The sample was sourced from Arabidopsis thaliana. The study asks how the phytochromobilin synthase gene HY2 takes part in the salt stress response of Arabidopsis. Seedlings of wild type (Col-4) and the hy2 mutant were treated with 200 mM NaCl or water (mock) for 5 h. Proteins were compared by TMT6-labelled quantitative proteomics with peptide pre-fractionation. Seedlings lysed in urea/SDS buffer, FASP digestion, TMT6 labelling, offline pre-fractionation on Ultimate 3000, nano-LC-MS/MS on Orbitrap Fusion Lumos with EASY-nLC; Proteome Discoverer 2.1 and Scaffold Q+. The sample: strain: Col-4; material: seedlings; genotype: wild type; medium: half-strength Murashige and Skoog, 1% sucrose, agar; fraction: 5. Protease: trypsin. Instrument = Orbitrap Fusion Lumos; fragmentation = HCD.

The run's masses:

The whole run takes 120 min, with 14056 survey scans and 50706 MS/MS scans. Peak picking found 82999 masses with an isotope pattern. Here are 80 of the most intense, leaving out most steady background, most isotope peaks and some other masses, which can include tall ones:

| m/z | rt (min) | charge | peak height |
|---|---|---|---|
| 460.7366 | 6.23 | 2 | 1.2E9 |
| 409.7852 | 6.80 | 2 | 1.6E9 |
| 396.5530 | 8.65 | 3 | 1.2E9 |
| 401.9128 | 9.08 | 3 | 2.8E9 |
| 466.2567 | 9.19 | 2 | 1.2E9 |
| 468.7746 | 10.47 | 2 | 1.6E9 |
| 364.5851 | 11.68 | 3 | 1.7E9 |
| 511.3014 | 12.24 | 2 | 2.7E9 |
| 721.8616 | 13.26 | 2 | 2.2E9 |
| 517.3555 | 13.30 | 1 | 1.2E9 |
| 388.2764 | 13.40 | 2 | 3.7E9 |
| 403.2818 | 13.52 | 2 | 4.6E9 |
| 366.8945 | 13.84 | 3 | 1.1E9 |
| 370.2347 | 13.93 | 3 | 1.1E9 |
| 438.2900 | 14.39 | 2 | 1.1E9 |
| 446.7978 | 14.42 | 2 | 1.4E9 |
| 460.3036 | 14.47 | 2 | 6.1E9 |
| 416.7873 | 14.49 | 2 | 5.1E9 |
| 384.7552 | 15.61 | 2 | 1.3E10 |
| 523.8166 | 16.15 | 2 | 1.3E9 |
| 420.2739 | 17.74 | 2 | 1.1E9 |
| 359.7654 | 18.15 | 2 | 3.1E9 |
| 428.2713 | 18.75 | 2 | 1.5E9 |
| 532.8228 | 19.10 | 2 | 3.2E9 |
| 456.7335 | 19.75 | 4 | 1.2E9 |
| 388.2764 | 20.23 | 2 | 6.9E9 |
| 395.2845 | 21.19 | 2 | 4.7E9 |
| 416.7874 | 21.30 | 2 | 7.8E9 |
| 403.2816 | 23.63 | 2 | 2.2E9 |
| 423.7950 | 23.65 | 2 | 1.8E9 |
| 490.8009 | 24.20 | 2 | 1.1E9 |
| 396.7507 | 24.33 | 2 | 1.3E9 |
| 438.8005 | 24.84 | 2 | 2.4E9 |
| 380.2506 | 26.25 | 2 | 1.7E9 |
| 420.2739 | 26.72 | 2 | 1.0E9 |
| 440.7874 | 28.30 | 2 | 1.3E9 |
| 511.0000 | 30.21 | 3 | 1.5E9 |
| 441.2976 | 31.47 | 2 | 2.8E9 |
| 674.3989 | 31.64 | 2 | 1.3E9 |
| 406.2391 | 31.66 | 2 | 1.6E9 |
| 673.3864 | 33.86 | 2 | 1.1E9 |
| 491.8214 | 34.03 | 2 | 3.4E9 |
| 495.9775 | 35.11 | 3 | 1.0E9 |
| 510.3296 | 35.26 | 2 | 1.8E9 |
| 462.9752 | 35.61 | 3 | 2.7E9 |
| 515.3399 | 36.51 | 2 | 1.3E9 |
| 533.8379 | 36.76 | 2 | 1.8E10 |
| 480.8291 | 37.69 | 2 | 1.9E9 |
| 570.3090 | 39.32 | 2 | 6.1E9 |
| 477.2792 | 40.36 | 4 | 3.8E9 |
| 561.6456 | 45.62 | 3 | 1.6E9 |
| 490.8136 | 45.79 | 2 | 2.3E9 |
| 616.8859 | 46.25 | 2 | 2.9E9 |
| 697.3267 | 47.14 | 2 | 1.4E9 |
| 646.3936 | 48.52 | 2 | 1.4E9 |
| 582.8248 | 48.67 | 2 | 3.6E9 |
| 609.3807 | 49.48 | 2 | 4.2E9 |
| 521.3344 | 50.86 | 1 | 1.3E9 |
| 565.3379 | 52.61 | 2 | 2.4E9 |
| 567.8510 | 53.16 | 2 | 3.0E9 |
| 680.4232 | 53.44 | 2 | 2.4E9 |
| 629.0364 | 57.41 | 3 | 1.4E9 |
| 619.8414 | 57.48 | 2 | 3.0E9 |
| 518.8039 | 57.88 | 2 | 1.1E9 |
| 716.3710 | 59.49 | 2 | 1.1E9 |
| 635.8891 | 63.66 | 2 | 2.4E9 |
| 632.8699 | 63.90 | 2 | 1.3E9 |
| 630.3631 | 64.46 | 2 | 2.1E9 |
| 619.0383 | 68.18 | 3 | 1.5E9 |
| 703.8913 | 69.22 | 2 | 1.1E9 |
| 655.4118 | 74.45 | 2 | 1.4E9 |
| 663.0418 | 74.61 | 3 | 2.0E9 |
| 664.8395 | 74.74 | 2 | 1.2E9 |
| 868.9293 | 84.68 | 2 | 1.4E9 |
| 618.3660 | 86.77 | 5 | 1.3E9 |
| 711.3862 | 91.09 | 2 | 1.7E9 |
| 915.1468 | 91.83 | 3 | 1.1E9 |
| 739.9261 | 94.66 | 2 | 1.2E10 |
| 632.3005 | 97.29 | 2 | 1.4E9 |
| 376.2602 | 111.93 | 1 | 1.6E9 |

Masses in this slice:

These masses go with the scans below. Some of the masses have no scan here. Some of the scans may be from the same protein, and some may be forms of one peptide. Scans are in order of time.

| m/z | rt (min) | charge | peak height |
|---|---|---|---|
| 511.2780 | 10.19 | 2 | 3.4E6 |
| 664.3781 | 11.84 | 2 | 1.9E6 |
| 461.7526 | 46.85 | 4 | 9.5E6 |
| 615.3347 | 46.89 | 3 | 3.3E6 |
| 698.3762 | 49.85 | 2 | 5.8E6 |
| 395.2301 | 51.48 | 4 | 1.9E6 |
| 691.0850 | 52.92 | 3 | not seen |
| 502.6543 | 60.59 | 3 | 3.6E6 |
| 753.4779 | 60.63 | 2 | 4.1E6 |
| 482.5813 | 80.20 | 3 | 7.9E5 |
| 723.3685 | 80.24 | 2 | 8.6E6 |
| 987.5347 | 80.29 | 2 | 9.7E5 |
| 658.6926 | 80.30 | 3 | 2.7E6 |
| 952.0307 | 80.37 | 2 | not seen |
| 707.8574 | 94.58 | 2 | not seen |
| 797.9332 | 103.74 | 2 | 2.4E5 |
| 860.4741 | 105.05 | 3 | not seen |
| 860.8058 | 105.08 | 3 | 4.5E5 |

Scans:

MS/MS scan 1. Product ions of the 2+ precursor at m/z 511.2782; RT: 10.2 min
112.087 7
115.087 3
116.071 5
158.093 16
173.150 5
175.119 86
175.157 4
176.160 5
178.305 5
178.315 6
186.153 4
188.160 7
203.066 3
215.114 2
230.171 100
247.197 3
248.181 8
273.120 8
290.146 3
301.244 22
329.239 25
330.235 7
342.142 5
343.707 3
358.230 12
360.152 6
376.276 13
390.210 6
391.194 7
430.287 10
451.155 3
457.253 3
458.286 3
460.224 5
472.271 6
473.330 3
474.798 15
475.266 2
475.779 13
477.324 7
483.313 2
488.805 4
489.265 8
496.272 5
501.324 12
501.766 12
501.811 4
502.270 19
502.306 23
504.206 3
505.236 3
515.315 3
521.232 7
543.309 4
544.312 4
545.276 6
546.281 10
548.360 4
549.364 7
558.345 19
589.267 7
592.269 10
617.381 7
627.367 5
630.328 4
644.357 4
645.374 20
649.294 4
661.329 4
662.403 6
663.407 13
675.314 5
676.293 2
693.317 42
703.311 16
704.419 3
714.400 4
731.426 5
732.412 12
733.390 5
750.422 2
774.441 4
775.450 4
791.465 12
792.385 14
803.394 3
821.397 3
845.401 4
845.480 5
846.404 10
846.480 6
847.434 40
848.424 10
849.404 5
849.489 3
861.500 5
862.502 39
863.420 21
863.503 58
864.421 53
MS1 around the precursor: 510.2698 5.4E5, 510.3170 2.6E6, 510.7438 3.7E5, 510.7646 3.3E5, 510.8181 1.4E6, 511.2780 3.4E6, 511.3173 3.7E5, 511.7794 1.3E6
Peaks accounted for: y1 +R at 175.119 | y2 +D at 290.146 | y5 +GSS at 521.232 | y6 +A at 592.269 | y7 +T at 693.317 | b1 +[TMT6plex]-V at 329.239 | b2 +T at 430.287 | b3 +A at 501.324 | b4 +G at 558.345 | b5 +S at 645.374 | b6 +S at 732.412 | b7 +D at 847.434 | y1-NH3 at 158.093 | y2-NH3 at 273.120 | y3-NH3 at 360.152 | y5-NH3 at 504.206 | y7-NH3 at 676.293 | b3-H2O at 483.313 | b5-H2O at 627.367 | b6-H2O at 714.400 | a1 at 301.244 | a3 at 473.330 | a5 at 617.381 | a6 at 704.419 | p-H2O++ at 502.270 | imm R-NH3 at 112.087 | intact tag at 230.171
Suggested sequence: [TMT6plex]-VTAGSSDR
ID confidence: 99%
From: At2g43770 (At2g43770, O22826)

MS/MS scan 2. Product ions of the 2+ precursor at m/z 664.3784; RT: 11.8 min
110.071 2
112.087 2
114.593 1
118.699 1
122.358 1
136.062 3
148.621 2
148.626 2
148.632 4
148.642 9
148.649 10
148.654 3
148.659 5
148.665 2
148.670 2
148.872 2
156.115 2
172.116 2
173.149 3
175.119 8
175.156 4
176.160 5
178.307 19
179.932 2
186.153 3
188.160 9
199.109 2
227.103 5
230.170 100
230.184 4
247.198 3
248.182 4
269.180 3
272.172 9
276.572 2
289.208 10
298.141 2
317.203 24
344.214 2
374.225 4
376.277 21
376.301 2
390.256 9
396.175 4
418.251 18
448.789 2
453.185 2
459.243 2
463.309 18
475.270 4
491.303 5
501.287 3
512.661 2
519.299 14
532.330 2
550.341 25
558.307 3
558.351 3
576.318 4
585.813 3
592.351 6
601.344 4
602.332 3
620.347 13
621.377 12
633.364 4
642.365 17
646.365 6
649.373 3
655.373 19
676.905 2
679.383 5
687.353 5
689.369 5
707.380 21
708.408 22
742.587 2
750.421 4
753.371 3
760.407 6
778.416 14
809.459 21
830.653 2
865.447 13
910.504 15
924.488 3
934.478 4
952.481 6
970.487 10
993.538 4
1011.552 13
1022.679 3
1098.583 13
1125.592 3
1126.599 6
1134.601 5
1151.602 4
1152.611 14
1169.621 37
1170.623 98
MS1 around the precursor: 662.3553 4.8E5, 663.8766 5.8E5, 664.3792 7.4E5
Peaks accounted for: y1 +K[TMT6plex] at 376.277 | y2 +S at 463.309 | y3 +S at 550.341 | y4 +A at 621.377 | y5 +S at 708.408 | y6 +T at 809.459 | y7 +T at 910.504 | y8 +T at 1011.552 | b1 +[TMT6plex]-S at 317.203 | b2 +T at 418.251 | b3 +T at 519.299 | b4 +T at 620.347 | b5 +S at 707.380 | b6 +A at 778.416 | b7 +S at 865.447 | b8 +S at 952.481 | y3-H2O at 532.330 | y8-H2O at 993.538 | b3-H2O at 501.287 | b4-H2O at 602.332 | b5-H2O at 689.369 | b6-H2O at 760.407 | b8-H2O at 934.478 | a1 at 289.208 | a2 at 390.256 | a3 at 491.303 | a4 at 592.351 | a5 at 679.383 | a6 at 750.421 | a8 at 924.488 | p-H2O++ at 655.373 | intact tag at 230.170
Suggested sequence: [TMT6plex]-STTTSASSK[TMT6plex]
ID confidence: 99%
From: Exocyst complex component SEC6 (SEC6, Q94AI6)

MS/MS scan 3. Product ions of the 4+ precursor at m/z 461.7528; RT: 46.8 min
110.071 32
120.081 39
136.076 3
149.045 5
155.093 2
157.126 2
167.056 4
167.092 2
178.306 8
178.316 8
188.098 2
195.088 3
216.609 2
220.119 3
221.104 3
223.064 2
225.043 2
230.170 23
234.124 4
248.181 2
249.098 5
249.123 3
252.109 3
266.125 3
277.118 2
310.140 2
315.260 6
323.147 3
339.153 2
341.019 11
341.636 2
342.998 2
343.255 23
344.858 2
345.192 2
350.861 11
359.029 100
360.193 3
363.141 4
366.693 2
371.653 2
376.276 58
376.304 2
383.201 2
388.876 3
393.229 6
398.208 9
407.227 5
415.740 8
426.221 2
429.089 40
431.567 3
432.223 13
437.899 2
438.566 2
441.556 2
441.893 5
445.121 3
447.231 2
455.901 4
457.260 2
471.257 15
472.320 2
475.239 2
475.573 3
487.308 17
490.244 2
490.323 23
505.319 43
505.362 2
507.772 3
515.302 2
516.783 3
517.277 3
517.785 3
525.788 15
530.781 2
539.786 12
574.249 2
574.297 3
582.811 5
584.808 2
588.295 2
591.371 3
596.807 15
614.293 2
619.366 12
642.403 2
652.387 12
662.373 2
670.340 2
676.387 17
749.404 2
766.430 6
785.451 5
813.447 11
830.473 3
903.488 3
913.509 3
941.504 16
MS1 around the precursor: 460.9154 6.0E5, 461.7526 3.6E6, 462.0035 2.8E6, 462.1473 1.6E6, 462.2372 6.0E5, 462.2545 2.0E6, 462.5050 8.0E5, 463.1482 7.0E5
Peaks accounted for: y1 +K[TMT6plex] at 376.276 | y2 +E at 505.319 | y3 +F at 652.387 | y4 +N at 766.430 | y5 +H at 903.488 | y7++ +HQ at 584.808 | b1 +[TMT6plex]-I at 343.255 | b2 +F at 490.323 | b3 +E at 619.366 | b4 +G at 676.387 | b5 +H at 813.447 | b5++ at 407.227 | b6 +Q at 941.504 | b6++ at 471.257 | b7++ +H at 539.786 | b7+++ at 360.193 | b8++ +N at 596.807 | b8+++ at 398.208 | b9++ +F at 670.340 | b9+++ at 447.231 | b10+++ +E at 490.244 | y2-H2O at 487.308 | y4-NH3 at 749.404 | b7-H2O++ at 530.781 | b8-NH3++ at 588.295 | a1 at 315.260 | a3 at 591.371 | a5 at 785.451 | a6 at 913.509 | int(GH-CO) at 167.092 | int(GH) at 195.088 | int(FE-CO) at 249.123 | int(HN) at 252.109 | int(HQ) at 266.125 | int(FE) at 277.118 | int(GHQ) at 323.147 | imm H at 110.071 | imm F at 120.081 | intact tag at 230.170
Suggested sequence: [TMT6plex]-IFEGHQHNFEK[TMT6plex]
ID confidence: 99%
From: At2g43770 (At2g43770, O22826)

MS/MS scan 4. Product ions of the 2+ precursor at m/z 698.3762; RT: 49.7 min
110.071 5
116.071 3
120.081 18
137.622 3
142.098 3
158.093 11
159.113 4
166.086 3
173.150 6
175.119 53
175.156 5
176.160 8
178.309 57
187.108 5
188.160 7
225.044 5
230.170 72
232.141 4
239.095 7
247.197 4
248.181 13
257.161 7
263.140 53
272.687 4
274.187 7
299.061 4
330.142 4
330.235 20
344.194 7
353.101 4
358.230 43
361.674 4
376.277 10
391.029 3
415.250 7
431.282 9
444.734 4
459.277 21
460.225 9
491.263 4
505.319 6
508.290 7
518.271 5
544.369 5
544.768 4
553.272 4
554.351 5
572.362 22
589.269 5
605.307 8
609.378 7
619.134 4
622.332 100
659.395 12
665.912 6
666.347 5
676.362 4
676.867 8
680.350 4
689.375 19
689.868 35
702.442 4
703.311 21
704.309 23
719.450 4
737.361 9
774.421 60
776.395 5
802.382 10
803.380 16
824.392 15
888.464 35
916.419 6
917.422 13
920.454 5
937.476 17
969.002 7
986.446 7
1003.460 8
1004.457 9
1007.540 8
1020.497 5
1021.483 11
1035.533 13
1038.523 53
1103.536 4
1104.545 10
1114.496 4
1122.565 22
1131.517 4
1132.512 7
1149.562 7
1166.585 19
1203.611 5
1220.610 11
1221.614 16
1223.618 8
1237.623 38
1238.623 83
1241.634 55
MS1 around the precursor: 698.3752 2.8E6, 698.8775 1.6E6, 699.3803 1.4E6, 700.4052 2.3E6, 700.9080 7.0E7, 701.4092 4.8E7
Peaks accounted for: y1 +R at 175.119 | y2 +V at 274.187 | y4 +FS at 508.290 | y5 +N at 622.332 | y6 +D at 737.361 | y7 +S at 824.392 | y8 +I at 937.476 | y9 +T at 1038.523 | b1 +[TMT6plex]-Q at 358.230 | b2 +T at 459.277 | b3 +I at 572.362 | b4 +S at 659.395 | b5 +D at 774.421 | b6 +N at 888.464 | b7 +F at 1035.533 | b8 +S at 1122.565 | y1-NH3 at 158.093 | y2-NH3 at 257.161 | y3-NH3 at 344.194 | y4-NH3 at 491.263 | y5-NH3 at 605.307 | y8-NH3 at 920.454 | b3-H2O at 554.351 | b8-H2O at 1104.545 | a1 at 330.235 | a2 at 431.282 | a3 at 544.369 | a7 at 1007.540 | p-H2O++ at 689.375 | p-NH3++ at 689.868 | int(SV-CO) at 159.113 | int(SV) at 187.108 | imm F at 120.081 | intact tag at 230.170
Suggested sequence: [TMT6plex]-QTISDNFSVR
ID confidence: 99%
From: Transmembrane protein (Q8L954)

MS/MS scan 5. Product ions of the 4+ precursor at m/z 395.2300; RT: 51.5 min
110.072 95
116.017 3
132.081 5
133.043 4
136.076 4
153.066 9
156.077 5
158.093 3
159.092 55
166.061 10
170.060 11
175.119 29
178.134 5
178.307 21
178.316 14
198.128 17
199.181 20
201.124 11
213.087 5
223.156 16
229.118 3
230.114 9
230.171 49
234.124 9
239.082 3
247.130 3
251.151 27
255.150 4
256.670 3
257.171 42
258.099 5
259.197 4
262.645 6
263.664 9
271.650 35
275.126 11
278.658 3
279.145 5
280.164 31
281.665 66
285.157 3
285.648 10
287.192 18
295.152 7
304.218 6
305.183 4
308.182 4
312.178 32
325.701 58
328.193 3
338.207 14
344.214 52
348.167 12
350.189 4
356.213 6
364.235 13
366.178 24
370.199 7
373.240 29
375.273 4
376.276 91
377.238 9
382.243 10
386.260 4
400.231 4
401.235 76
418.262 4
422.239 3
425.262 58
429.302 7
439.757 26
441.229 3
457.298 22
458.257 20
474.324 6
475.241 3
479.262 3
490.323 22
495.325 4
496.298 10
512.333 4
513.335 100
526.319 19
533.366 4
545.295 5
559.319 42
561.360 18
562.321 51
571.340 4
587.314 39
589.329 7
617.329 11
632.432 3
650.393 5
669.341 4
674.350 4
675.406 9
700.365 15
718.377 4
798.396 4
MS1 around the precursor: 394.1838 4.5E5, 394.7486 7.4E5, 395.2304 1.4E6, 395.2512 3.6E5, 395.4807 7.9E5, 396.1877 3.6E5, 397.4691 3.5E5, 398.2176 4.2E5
Peaks accounted for: y1 +K[TMT6plex] at 376.276 | y2 +H at 513.335 | y2++ at 257.171 | y3 +H at 650.393 | y3++ at 325.701 | y4++ +I at 382.243 | y5++ +D at 439.757 | y6++ +L at 496.298 | b1 +[TMT6plex]-G at 287.192 | b2 +N at 401.235 | b3 +W at 587.314 | y2-H2O at 495.325 | b5-NH3 at 798.396 | a1 at 259.197 | a2 at 373.240 | a3 at 559.319 | int(LD-CO) at 201.124 | int(IH-CO) at 223.156 | int(LD) at 229.118 | int(HH-CO) at 247.130 | int(IH) at 251.151 | int(HH) at 275.126 | int(DIH) at 366.178 | int(LDIH) at 479.262 | imm H at 110.072 | imm W at 159.092 | intact tag at 230.171
Suggested sequence: [TMT6plex]-GNWLDIHHK[TMT6plex]
ID confidence: 99%
From: Calcyclin-binding protein (At1g30070, F4I4Q9)

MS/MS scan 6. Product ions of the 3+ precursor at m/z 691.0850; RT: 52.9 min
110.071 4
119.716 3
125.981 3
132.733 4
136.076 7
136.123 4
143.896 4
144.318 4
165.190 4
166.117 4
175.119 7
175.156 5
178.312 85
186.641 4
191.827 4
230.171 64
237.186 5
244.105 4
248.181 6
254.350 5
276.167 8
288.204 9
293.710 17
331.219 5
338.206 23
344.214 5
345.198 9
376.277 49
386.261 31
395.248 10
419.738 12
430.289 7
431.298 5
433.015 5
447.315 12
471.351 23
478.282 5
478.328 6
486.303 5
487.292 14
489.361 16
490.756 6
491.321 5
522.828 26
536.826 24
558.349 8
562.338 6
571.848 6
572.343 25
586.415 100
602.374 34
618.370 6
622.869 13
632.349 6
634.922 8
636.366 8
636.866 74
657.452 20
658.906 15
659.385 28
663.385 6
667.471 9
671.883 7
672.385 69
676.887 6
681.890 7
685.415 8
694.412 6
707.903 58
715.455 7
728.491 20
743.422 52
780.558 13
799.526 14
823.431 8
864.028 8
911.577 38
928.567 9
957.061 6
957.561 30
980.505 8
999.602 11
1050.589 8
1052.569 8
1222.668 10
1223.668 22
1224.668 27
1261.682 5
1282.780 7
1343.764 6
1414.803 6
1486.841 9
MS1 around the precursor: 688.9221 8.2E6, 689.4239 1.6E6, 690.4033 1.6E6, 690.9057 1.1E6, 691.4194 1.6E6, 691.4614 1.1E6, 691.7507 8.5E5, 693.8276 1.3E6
Peaks accounted for: y1 +K[TMT6plex] at 376.277 | y2 +L at 489.361 | y3 +P at 586.415 | y3++ at 293.710 | y4 +A at 657.452 | y5 +A at 728.491 | y6 +A at 799.526 | y7 +E at 928.567 | y8 +A at 999.602 | y13++ at 864.028 | b1 +[TMT6plex]-D at 345.198 | b3++ +SK[TMT6plex] at 395.248 | b5++ +PS at 487.292 | b6++ +V at 536.826 | b7++ +A at 572.343 | b8++ +E at 636.866 | b9 +A at 1343.764 | b9++ at 672.385 | b10 +A at 1414.803 | b10++ at 707.903 | b11++ +A at 743.422 | y2-H2O at 471.351 | b5-H2O++ at 478.282 | b9-H2O++ at 663.385 | p-NH3+++ at 685.415 | intact tag at 230.171
Suggested sequence: [TMT6plex]-DSK[TMT6plex]PSVAEAAAPLK[TMT6plex]
ID confidence: 99%
From: Nuclear pore complex protein NUP50B (NUP50B, Q9LW88)

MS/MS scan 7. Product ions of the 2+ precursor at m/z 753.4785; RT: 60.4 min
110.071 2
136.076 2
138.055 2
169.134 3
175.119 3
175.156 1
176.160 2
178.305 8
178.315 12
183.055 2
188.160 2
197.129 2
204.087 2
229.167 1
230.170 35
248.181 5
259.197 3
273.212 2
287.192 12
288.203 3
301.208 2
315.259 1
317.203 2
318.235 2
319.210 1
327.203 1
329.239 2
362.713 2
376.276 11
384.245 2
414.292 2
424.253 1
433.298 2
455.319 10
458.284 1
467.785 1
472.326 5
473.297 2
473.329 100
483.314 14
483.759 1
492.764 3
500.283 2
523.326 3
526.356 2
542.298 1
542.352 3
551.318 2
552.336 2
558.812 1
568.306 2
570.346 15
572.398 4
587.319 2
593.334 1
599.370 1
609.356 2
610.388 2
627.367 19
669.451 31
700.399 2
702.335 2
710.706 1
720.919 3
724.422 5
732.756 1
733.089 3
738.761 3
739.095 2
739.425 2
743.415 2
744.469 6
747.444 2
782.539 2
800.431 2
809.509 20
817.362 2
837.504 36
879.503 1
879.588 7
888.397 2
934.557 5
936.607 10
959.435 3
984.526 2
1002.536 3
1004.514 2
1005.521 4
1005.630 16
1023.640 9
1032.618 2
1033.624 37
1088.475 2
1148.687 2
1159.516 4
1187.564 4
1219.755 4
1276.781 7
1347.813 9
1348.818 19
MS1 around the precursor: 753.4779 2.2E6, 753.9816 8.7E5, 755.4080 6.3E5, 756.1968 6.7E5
Peaks accounted for: y1 +K[TMT6plex] at 376.276 | y2 +P at 473.329 | y3 +V at 572.398 | y4 +P at 669.451 | y5 +L at 782.539 | y6 +P at 879.588 | y7 +G at 936.607 | y8 +S at 1023.640 | y10 +PV at 1219.755 | y10++ at 610.388 | b1 +[TMT6plex]-G at 287.192 | b2 +P at 384.245 | b3 +V at 483.314 | b4 +S at 570.346 | b5 +G at 627.367 | b6 +P at 724.422 | b7 +L at 837.504 | b8 +P at 934.557 | b9 +V at 1033.624 | y8-H2O at 1005.630 | b4-H2O at 552.336 | b5-H2O at 609.356 | a1 at 259.197 | a3 at 455.319 | a4 at 542.352 | a5 at 599.370 | a7 at 809.509 | p-H2O++ at 744.469 | int(PV-CO) at 169.134 | int(PV) at 197.129 | int(PVSGPL) at 551.318 | intact tag at 230.170
Suggested sequence: [TMT6plex]-GPVSGPLPVPK[TMT6plex]
ID confidence: 99%
From: Monocopper oxidase-like protein SKS1 (SKS1, Q8VXX5)

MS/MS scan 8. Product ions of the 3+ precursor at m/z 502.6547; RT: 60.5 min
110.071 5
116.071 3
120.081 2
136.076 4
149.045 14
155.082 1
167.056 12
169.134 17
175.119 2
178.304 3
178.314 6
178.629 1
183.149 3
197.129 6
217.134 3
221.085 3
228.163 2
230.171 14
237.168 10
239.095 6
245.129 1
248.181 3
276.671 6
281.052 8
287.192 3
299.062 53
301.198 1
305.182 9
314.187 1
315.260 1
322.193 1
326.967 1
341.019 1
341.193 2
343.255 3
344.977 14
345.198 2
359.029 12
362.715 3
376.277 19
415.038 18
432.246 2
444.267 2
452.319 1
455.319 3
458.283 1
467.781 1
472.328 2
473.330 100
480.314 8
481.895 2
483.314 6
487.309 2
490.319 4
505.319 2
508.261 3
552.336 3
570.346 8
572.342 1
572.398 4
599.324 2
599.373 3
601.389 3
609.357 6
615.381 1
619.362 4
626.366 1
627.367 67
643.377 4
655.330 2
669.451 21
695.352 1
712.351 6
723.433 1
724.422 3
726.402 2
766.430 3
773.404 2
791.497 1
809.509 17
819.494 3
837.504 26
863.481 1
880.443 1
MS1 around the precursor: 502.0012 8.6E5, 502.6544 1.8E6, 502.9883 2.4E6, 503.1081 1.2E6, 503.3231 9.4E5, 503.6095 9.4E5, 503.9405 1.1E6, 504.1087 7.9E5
Same neutral mass as scan 7, in a different charge state and at about the same time. Recurring here: that scan's b4, b5, b6, b7, y1, y2, y3 and y4.
Peaks accounted for: y1 +K[TMT6plex] at 376.277 | y2 +P at 473.330 | y2++ at 237.168 | y3 +V at 572.398 | y4 +P at 669.451 | b1 +[TMT6plex]-G at 287.192 | b3 +PV at 483.314 | b4 +S at 570.346 | b5 +G at 627.367 | b6 +P at 724.422 | b7 +L at 837.504 | b4-H2O at 552.336 | b5-H2O at 609.357 | b7-H2O at 819.494 | a3 at 455.319 | a5 at 599.373 | a7 at 809.509 | int(GP) at 155.082 | int(PV-CO) at 169.134 | int(PV) at 197.129 | intact tag at 230.171
Suggested sequence: [TMT6plex]-GPVSGPLPVPK[TMT6plex]
ID confidence: 99%
From: Monocopper oxidase-like protein SKS1 (SKS1, Q8VXX5)

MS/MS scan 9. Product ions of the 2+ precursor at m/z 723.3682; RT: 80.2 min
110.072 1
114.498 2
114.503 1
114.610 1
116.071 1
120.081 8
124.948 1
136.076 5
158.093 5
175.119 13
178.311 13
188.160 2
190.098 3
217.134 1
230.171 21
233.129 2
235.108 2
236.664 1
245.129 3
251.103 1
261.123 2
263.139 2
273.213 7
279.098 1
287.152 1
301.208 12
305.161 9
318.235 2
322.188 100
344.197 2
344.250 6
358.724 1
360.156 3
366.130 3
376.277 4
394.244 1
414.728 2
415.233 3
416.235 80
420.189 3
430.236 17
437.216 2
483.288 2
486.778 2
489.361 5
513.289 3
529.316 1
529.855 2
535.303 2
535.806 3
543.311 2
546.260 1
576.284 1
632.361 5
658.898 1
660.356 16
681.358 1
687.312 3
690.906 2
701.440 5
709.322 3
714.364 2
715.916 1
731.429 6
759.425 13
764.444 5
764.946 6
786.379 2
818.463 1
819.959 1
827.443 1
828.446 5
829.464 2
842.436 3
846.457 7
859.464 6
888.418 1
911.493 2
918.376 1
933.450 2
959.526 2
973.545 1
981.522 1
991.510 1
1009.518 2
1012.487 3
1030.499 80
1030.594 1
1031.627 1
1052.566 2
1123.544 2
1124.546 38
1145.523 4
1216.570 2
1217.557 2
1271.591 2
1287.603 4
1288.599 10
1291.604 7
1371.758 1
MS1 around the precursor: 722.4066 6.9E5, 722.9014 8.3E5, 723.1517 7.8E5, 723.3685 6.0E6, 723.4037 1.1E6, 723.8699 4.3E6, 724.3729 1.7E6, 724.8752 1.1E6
Peaks accounted for: y1 +R at 175.119 | y2 +F at 322.188 | y3 +D at 437.216 | y5 +SY at 687.312 | y6 +V at 786.379 | y7 +F at 933.450 | y8 +P at 1030.499 | y9 +D at 1145.523 | b1 +[TMT6plex]-A at 301.208 | b2 +D at 416.235 | b3 +P at 513.289 | b4 +F at 660.356 | b5 +V at 759.425 | b6 +S at 846.457 | b7 +Y at 1009.518 | b8 +D at 1124.546 | y1-NH3 at 158.093 | y2-NH3 at 305.161 | y3-NH3 at 420.189 | y8-H2O at 1012.487 | b6-H2O at 828.446 | b7-H2O at 991.510 | a1 at 273.213 | a4 at 632.361 | a5 at 731.429 | a6 at 818.463 | a7 at 981.522 | p-H2O++ at 714.364 | int(PF-CO) at 217.134 | int(PF) at 245.129 | int(SY) at 251.103 | int(YD) at 279.098 | int(PFV) at 344.197 | int(DPF) at 360.156 | int(SYD) at 366.130 | int(PFVSYD) at 709.322 | imm F at 120.081 | imm Y at 136.076 | intact tag at 230.171
Suggested sequence: [TMT6plex]-ADPFVSYDFR
ID confidence: 99%
From: Monocopper oxidase-like protein SKS1 (SKS1, Q8VXX5)

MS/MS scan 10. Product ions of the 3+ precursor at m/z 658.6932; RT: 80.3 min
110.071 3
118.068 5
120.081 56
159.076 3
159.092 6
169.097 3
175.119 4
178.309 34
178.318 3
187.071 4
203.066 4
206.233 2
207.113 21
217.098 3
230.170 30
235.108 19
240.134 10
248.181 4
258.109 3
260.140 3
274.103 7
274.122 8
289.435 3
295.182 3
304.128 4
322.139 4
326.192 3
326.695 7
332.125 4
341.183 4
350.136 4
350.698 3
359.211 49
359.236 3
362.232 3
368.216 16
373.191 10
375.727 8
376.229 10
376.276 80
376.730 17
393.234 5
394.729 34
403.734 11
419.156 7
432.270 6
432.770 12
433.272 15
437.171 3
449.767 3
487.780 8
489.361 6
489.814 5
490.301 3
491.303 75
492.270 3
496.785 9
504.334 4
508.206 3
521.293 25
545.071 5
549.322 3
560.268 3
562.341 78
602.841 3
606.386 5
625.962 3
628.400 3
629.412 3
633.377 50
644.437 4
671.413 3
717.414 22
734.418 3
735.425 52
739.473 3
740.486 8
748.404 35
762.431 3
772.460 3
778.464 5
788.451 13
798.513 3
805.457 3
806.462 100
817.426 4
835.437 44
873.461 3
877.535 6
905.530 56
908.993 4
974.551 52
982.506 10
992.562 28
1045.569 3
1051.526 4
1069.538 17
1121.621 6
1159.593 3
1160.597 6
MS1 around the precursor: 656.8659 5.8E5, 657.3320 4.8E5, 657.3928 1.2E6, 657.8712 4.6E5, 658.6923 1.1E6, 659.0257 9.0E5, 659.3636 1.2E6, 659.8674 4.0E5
Peaks accounted for: y1 +K[TMT6plex] at 376.276 | y2 +D at 491.303 | y3 +A at 562.341 | y4 +A at 633.377 | y5 +D at 748.404 | y6 +S at 835.437 | y7 +F at 982.506 | y8 +S at 1069.538 | b1 +[TMT6plex]-Y at 393.234 | b2 +Q at 521.293 | b4 +IT at 735.425 | b5 +A at 806.462 | b6 +V at 905.530 | b7 +S at 992.562 | y6-H2O at 817.426 | y8-H2O at 1051.526 | b4-H2O at 717.414 | b5-H2O at 788.451 | b7-H2O at 974.551 | b8-H2O at 1121.621 | a3 at 606.386 | a5 at 778.464 | a6 at 877.535 | int(DA-CO) at 159.076 | int(DA) at 187.071 | int(SD) at 203.066 | int(SF-CO) at 207.113 | int(SF-H2O) at 217.098 | int(SF) at 235.108 | int(DAA) at 258.109 | int(SDA) at 274.103 | int(SFS-H2O) at 304.128 | int(SFS) at 322.139 | int(FSD-H2O) at 332.125 | int(FSD) at 350.136 | int(SFSD) at 437.171 | imm F at 120.081 | intact tag at 230.170
Suggested sequence: [TMT6plex]-YQITAVSFSDAADK[TMT6plex]
ID confidence: 99%
From: At2g43770 (At2g43770, O22826)

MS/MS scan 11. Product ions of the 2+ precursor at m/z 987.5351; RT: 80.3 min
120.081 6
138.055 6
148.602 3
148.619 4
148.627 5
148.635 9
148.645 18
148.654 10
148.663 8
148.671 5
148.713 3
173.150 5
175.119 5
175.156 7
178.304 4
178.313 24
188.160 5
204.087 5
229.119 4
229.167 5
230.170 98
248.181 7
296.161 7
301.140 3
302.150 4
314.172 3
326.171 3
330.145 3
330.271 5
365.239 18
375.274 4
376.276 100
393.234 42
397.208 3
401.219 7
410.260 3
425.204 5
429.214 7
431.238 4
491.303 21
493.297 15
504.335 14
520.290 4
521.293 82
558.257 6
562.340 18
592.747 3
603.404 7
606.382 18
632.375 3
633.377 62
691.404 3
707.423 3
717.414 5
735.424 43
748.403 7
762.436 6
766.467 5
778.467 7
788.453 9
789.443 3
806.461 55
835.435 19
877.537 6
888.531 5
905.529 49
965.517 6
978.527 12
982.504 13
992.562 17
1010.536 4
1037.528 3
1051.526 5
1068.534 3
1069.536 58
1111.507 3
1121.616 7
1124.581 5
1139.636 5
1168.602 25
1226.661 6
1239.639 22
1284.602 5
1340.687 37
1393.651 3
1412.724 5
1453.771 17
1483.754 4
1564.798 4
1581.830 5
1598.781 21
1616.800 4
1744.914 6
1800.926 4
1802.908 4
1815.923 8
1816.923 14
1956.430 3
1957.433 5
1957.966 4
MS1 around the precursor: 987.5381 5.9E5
Same neutral mass as scan 10, in a different charge state and at about the same time. The peaks in common include that scan's y1, y2, y3, y4, y5, y6, y7 and y8.
Peaks accounted for: y1 +K[TMT6plex] at 376.276 | y2 +D at 491.303 | y3 +A at 562.340 | y4 +A at 633.377 | y5 +D at 748.403 | y6 +S at 835.435 | y7 +F at 982.504 | y8 +S at 1069.536 | y9 +V at 1168.602 | y10 +A at 1239.639 | y11 +T at 1340.687 | y12 +I at 1453.771 | y13 +Q at 1581.830 | b1 +[TMT6plex]-Y at 393.234 | b2 +Q at 521.293 | b4 +IT at 735.424 | b5 +A at 806.461 | b6 +V at 905.529 | b7 +S at 992.562 | b8 +F at 1139.636 | b9 +S at 1226.661 | b11 +DA at 1412.724 | b12 +A at 1483.754 | b13 +D at 1598.781 | y8-H2O at 1051.526 | y13-NH3 at 1564.798 | b4-H2O at 717.414 | b5-H2O at 788.453 | b8-H2O at 1121.616 | a1 at 365.239 | a2 at 493.297 | a3 at 606.382 | a5 at 778.467 | a6 at 877.537 | p-H2O++ at 978.527 | imm F at 120.081 | intact tag at 230.170
Suggested sequence: [TMT6plex]-YQITAVSFSDAADK[TMT6plex]
ID confidence: 99%
From: At2g43770 (At2g43770, O22826)

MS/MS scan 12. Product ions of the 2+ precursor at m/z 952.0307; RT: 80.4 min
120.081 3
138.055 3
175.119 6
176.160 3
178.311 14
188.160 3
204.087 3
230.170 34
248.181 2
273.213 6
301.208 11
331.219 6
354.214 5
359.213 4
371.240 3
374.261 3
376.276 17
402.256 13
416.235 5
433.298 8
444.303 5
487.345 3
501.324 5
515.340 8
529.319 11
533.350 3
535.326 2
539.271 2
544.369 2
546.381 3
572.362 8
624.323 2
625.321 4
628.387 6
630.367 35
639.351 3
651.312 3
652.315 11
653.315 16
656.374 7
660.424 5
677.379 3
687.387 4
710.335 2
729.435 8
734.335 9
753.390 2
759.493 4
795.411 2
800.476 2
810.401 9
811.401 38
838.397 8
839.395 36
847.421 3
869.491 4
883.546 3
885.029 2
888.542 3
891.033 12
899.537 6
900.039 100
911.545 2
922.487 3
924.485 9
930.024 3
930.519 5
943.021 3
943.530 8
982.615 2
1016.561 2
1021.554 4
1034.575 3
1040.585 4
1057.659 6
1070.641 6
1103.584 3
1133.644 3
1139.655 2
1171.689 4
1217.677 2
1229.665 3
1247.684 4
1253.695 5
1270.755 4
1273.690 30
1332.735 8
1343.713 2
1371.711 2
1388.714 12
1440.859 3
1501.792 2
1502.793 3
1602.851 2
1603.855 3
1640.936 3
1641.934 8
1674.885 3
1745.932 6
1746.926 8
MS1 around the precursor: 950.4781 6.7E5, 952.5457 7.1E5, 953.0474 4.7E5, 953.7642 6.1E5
Peaks accounted for: y1 +R at 175.119 | y3 +PV at 371.240 | y6 +PST at 656.374 | y8 +VN at 869.491 | y9 +F at 1016.561 | y10 +S at 1103.584 | y12 +GI at 1273.690 | y13 +N[Deamidated] at 1388.714 | y14 +L at 1501.792 | y15 +T at 1602.851 | b1 +[TMT6plex]-A at 301.208 | b2 +T at 402.256 | b3 +L at 515.340 | b4 +N[Deamidated] at 630.367 | b5 +G at 687.387 | b6 +I at 800.476 | b8 +SF at 1034.575 | b9 +V at 1133.644 | b10 +N at 1247.684 | y3-NH3 at 354.214 | y6-NH3 at 639.351 | y7-NH3 at 753.390 | b10-H2O at 1229.665 | a1 at 273.213 | a2 at 374.261 | a3 at 487.345 | p-H2O++ at 943.021 | imm F at 120.081 | intact tag at 230.170 | y14 isotope at 1502.793 | y15 isotope at 1603.855
Suggested sequence: [TMT6plex]-ATLN[Deamidated]GISFVNPSTPVR
ID confidence: 99%
From: Monocopper oxidase-like protein SKS1 (SKS1, Q8VXX5)

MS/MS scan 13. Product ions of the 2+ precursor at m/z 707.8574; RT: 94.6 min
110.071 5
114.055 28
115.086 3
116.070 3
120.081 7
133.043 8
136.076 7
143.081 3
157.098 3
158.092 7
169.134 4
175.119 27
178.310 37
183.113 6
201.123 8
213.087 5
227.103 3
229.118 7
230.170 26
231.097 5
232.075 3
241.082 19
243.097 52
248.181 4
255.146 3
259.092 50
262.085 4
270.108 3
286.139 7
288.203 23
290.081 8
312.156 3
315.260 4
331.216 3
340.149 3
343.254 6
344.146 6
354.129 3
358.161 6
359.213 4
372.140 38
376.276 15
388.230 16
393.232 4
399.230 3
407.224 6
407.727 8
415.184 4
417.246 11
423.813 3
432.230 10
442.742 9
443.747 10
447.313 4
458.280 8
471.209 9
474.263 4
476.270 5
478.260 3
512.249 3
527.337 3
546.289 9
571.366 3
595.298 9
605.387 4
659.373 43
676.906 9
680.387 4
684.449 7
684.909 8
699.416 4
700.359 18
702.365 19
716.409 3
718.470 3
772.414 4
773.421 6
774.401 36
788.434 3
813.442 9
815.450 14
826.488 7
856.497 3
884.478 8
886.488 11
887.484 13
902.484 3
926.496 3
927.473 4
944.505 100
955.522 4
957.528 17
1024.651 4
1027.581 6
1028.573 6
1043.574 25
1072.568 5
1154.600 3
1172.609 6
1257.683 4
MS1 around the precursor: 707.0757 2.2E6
Peaks accounted for: y1 +R at 175.119 | y2 +L at 288.203 | y3 +E at 417.246 | y4 +E at 546.289 | y5 +L at 659.373 | y6 +D at 774.401 | y7 +L at 887.484 | y8 +G at 944.505 | y9 +V at 1043.574 | y10 +E at 1172.609 | b1 +[Acetyl]-A at 114.055 | b2 +E at 243.097 | b3 +E at 372.140 | b4 +V at 471.209 | y1-NH3 at 158.092 | y8-H2O at 926.496 | y8-NH3 at 927.473 | y10-H2O at 1154.600 | b3-H2O at 354.129 | a3 at 344.146 | int(VG) at 157.098 | int(EV-CO) at 201.123 | int(EV) at 229.118 | int(EE-CO) at 231.097 | int(EE-H2O) at 241.082 | int(EE) at 259.092 | int(EVG) at 286.139 | int(EEV-H2O) at 340.149 | int(EEV) at 358.161 | int(EEVG) at 415.184
Suggested sequence: [Acetyl]-AEEVGLDLEELR
ID confidence: 99%
From: Calcyclin-binding protein (At1g30070, F4I4Q9)

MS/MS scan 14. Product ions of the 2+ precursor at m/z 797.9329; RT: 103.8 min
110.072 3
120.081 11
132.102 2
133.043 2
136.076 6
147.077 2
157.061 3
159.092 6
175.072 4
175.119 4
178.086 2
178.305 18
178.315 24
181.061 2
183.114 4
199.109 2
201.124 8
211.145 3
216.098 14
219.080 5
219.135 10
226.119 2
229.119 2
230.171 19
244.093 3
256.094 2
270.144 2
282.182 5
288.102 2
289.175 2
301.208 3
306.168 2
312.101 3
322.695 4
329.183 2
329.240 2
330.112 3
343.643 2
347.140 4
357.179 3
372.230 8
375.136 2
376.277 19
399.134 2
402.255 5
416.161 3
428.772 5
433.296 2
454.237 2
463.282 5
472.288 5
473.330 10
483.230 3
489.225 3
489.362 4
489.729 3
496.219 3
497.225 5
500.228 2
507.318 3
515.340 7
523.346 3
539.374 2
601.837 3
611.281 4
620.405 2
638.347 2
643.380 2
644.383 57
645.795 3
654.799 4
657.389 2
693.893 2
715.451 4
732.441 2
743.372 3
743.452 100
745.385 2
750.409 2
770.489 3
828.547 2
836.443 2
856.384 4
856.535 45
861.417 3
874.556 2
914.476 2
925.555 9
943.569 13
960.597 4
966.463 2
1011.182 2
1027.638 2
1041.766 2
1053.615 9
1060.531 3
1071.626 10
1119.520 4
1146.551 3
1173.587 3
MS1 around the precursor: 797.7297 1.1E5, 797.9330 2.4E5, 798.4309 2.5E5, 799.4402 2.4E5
Peaks accounted for: y1 +L at 132.102 | y2 +S at 219.135 | y3 +S at 306.168 | b1 +[TMT6plex]-A at 301.208 | b2 +T at 402.255 | b3 +L at 515.340 | b4 +E at 644.383 | b5 +V at 743.452 | b6 +I at 856.535 | b7 +S at 943.569 | b8 +Q at 1071.626 | y2-H2O at 201.124 | b7-H2O at 925.555 | b8-H2O at 1053.615 | int(SS-CO) at 147.077 | int(SS-H2O) at 157.061 | int(SS) at 175.072 | int(SQ) at 216.098 | int(MS) at 219.080 | int(EV) at 229.119 | int(ISQ) at 329.183 | int(SQM) at 347.140 | intact tag at 230.171
Suggested sequence: [TMT6plex]-ATLEVISQMSSSL
ID confidence: 99%
From: Serine/threonine specific protein phosphatases domain-containing protein (AXX17_At5g10560, A0A178UCW0)

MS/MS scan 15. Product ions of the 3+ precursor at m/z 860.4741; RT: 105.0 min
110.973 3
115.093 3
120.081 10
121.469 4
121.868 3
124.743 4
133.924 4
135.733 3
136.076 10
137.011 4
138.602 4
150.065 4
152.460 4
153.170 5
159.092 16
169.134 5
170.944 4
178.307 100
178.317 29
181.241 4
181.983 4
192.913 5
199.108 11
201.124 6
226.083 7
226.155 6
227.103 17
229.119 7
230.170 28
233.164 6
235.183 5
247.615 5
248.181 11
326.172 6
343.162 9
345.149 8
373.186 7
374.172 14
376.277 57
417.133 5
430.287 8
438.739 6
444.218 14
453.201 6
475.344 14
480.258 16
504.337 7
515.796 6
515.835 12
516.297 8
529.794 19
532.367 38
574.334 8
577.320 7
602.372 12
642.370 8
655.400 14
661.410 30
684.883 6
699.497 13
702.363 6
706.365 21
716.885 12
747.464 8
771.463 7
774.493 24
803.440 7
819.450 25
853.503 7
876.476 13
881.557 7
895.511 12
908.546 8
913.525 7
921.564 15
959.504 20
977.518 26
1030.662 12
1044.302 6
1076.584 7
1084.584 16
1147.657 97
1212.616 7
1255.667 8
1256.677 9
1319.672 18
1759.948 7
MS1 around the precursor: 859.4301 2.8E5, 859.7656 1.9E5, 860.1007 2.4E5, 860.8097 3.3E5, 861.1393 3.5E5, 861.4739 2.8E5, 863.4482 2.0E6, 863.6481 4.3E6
Peaks accounted for: y1 +K[TMT6plex] at 376.277 | y2 +V at 475.344 | y3 +G at 532.367 | y4 +E at 661.410 | y5 +I at 774.493 | y6 +F at 921.564 | y8 +PE at 1147.657 | y8++ at 574.334 | b3 +[TMT6plex]-M[Oxidation]LS at 577.320 | b4 +E at 706.365 | b5 +I at 819.450 | b6 +G at 876.476 | b7 +T at 977.518 | b8 +V at 1076.584 | b10 +EN at 1319.672 | b4-CH4SO at 642.370 | b7-CH4SO at 913.525 | b7-H2O at 959.504 | b10-CH4SO at 1255.667 | int(VEN) at 343.162 | int(PEF) at 374.172 | imm F at 120.081 | intact tag at 230.170 | b10-CH4SO isotope at 1256.677
Suggested sequence: [TMT6plex]-M[Oxidation]LSEIGTVENIPEFIEGVK[TMT6plex]
ID confidence: 99%
From: Citrate synthase 3, peroxisomal (CSY3, Q9SJH7)

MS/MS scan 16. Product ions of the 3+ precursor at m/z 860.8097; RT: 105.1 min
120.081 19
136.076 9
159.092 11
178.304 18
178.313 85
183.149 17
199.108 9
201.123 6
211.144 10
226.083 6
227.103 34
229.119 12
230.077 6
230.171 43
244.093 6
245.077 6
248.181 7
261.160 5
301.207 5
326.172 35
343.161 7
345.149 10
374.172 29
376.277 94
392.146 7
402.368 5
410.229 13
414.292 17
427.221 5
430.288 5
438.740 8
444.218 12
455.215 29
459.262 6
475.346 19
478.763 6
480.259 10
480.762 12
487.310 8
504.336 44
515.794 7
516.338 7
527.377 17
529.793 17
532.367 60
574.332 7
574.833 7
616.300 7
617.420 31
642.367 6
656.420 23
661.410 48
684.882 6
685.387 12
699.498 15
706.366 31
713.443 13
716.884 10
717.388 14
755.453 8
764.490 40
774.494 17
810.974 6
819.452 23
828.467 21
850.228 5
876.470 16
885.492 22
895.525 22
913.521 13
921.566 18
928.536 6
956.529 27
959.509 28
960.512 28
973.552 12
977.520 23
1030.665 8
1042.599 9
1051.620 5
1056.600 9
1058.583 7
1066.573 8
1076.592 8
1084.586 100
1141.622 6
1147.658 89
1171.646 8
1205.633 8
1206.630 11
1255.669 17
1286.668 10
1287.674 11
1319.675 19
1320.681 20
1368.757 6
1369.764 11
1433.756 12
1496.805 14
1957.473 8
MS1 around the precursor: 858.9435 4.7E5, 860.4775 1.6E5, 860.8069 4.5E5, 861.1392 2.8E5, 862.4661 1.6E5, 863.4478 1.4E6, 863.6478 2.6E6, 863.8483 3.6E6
Peaks accounted for: y1 +K[TMT6plex] at 376.277 | y2 +V at 475.346 | y3 +G at 532.367 | y4 +E at 661.410 | y5 +I at 774.494 | y6 +F at 921.566 | y8 +PE at 1147.658 | y8++ at 574.332 | b4 at 706.366 | b5 +I at 819.452 | b6 +G at 876.470 | b7 +T at 977.520 | b8 +V at 1076.592 | b9 +E at 1205.633 | b10 +N at 1319.675 | b4-CH4SO at 642.367 | b5-CH4SO at 755.453 | b7-CH4SO at 913.521 | b7-H2O at 959.509 | b8-H2O at 1058.583 | b10-CH4SO at 1255.669 | b11-CH4SO at 1368.757 | int(VEN) at 343.161 | int(PEF) at 374.172 | int(PEFIE) at 616.300 | imm F at 120.081 | intact tag at 230.171 | y8++ isotope at 574.833 | b7-H2O isotope at 960.512 | b9 isotope at 1206.630 | b10 isotope at 1320.681 | b11-CH4SO isotope at 1369.764
Suggested sequence: [TMT6plex]-M[Oxidation]LSEIGTVENIPEFIEGVK[TMT6plex] isolated at M+1
ID confidence: 99%
From: Citrate synthase 3, peroxisomal (CSY3, Q9SJH7)

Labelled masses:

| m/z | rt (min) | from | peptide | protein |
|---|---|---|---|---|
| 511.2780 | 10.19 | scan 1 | [TMT6plex]-VTAGSSDR | At2g43770 (O22826) |
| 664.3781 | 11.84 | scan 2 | [TMT6plex]-STTTSASSK[TMT6plex] | SEC6 |
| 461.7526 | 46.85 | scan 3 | [TMT6plex]-IFEGHQHNFEK[TMT6plex] | At2g43770 (O22826) |
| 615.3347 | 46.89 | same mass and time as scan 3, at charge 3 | [TMT6plex]-IFEGHQHNFEK[TMT6plex] | At2g43770 (O22826) |
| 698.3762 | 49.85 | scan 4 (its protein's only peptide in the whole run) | [TMT6plex]-QTISDNFSVR | Transmembrane protein (Q8L954) (rests on one peptide) |
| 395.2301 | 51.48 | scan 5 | [TMT6plex]-GNWLDIHHK[TMT6plex] | Calcyclin-binding protein (F4I4Q9) |
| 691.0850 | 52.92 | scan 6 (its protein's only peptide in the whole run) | [TMT6plex]-DSK[TMT6plex]PSVAEAAAPLK[TMT6plex] | NUP50B (rests on one peptide) |
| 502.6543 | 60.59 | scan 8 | [TMT6plex]-GPVSGPLPVPK[TMT6plex] | SKS1 |
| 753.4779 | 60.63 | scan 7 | [TMT6plex]-GPVSGPLPVPK[TMT6plex] | SKS1 |
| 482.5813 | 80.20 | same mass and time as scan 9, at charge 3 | [TMT6plex]-ADPFVSYDFR | SKS1 |
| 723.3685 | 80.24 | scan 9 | [TMT6plex]-ADPFVSYDFR | SKS1 |
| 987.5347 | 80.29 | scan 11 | [TMT6plex]-YQITAVSFSDAADK[TMT6plex] | At2g43770 (O22826) |
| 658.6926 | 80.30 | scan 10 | [TMT6plex]-YQITAVSFSDAADK[TMT6plex] | At2g43770 (O22826) |
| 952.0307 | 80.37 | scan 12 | [TMT6plex]-ATLN[Deamidated]GISFVNPSTPVR | SKS1 |
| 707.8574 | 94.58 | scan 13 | [Acetyl]-AEEVGLDLEELR | Calcyclin-binding protein (F4I4Q9) |
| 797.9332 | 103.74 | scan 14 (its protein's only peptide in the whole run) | [TMT6plex]-ATLEVISQMSSSL | Serine/threonine specific protein phosphatases domain-containing protein (A0A178UCW0) (rests on one peptide) |
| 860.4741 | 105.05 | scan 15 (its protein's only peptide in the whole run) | [TMT6plex]-M[Oxidation]LSEIGTVENIPEFIEGVK[TMT6plex] | CSY3 (rests on one peptide) |
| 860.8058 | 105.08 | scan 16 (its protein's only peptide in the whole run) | [TMT6plex]-M[Oxidation]LSEIGTVENIPEFIEGVK[TMT6plex] isolated at M+1 | CSY3 (rests on one peptide) |

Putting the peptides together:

- Scans 1, 3, 10 and 11: 3 peptides of At2g43770 (At2g43770, O22826). These scans cover residues 181-194, 263-273 and 287-294 of its 343 residues.
- Scans 5 and 13: 2 peptides of Calcyclin-binding protein (At1g30070, F4I4Q9). These scans cover residues 2-13 and 158-166 of its 229 residues.
- Scans 7, 8, 9 and 12: 3 peptides of Monocopper oxidase-like protein SKS1 (SKS1, Q8VXX5). These scans cover residues 25-34, 316-326 and 386-401 of its 589 residues.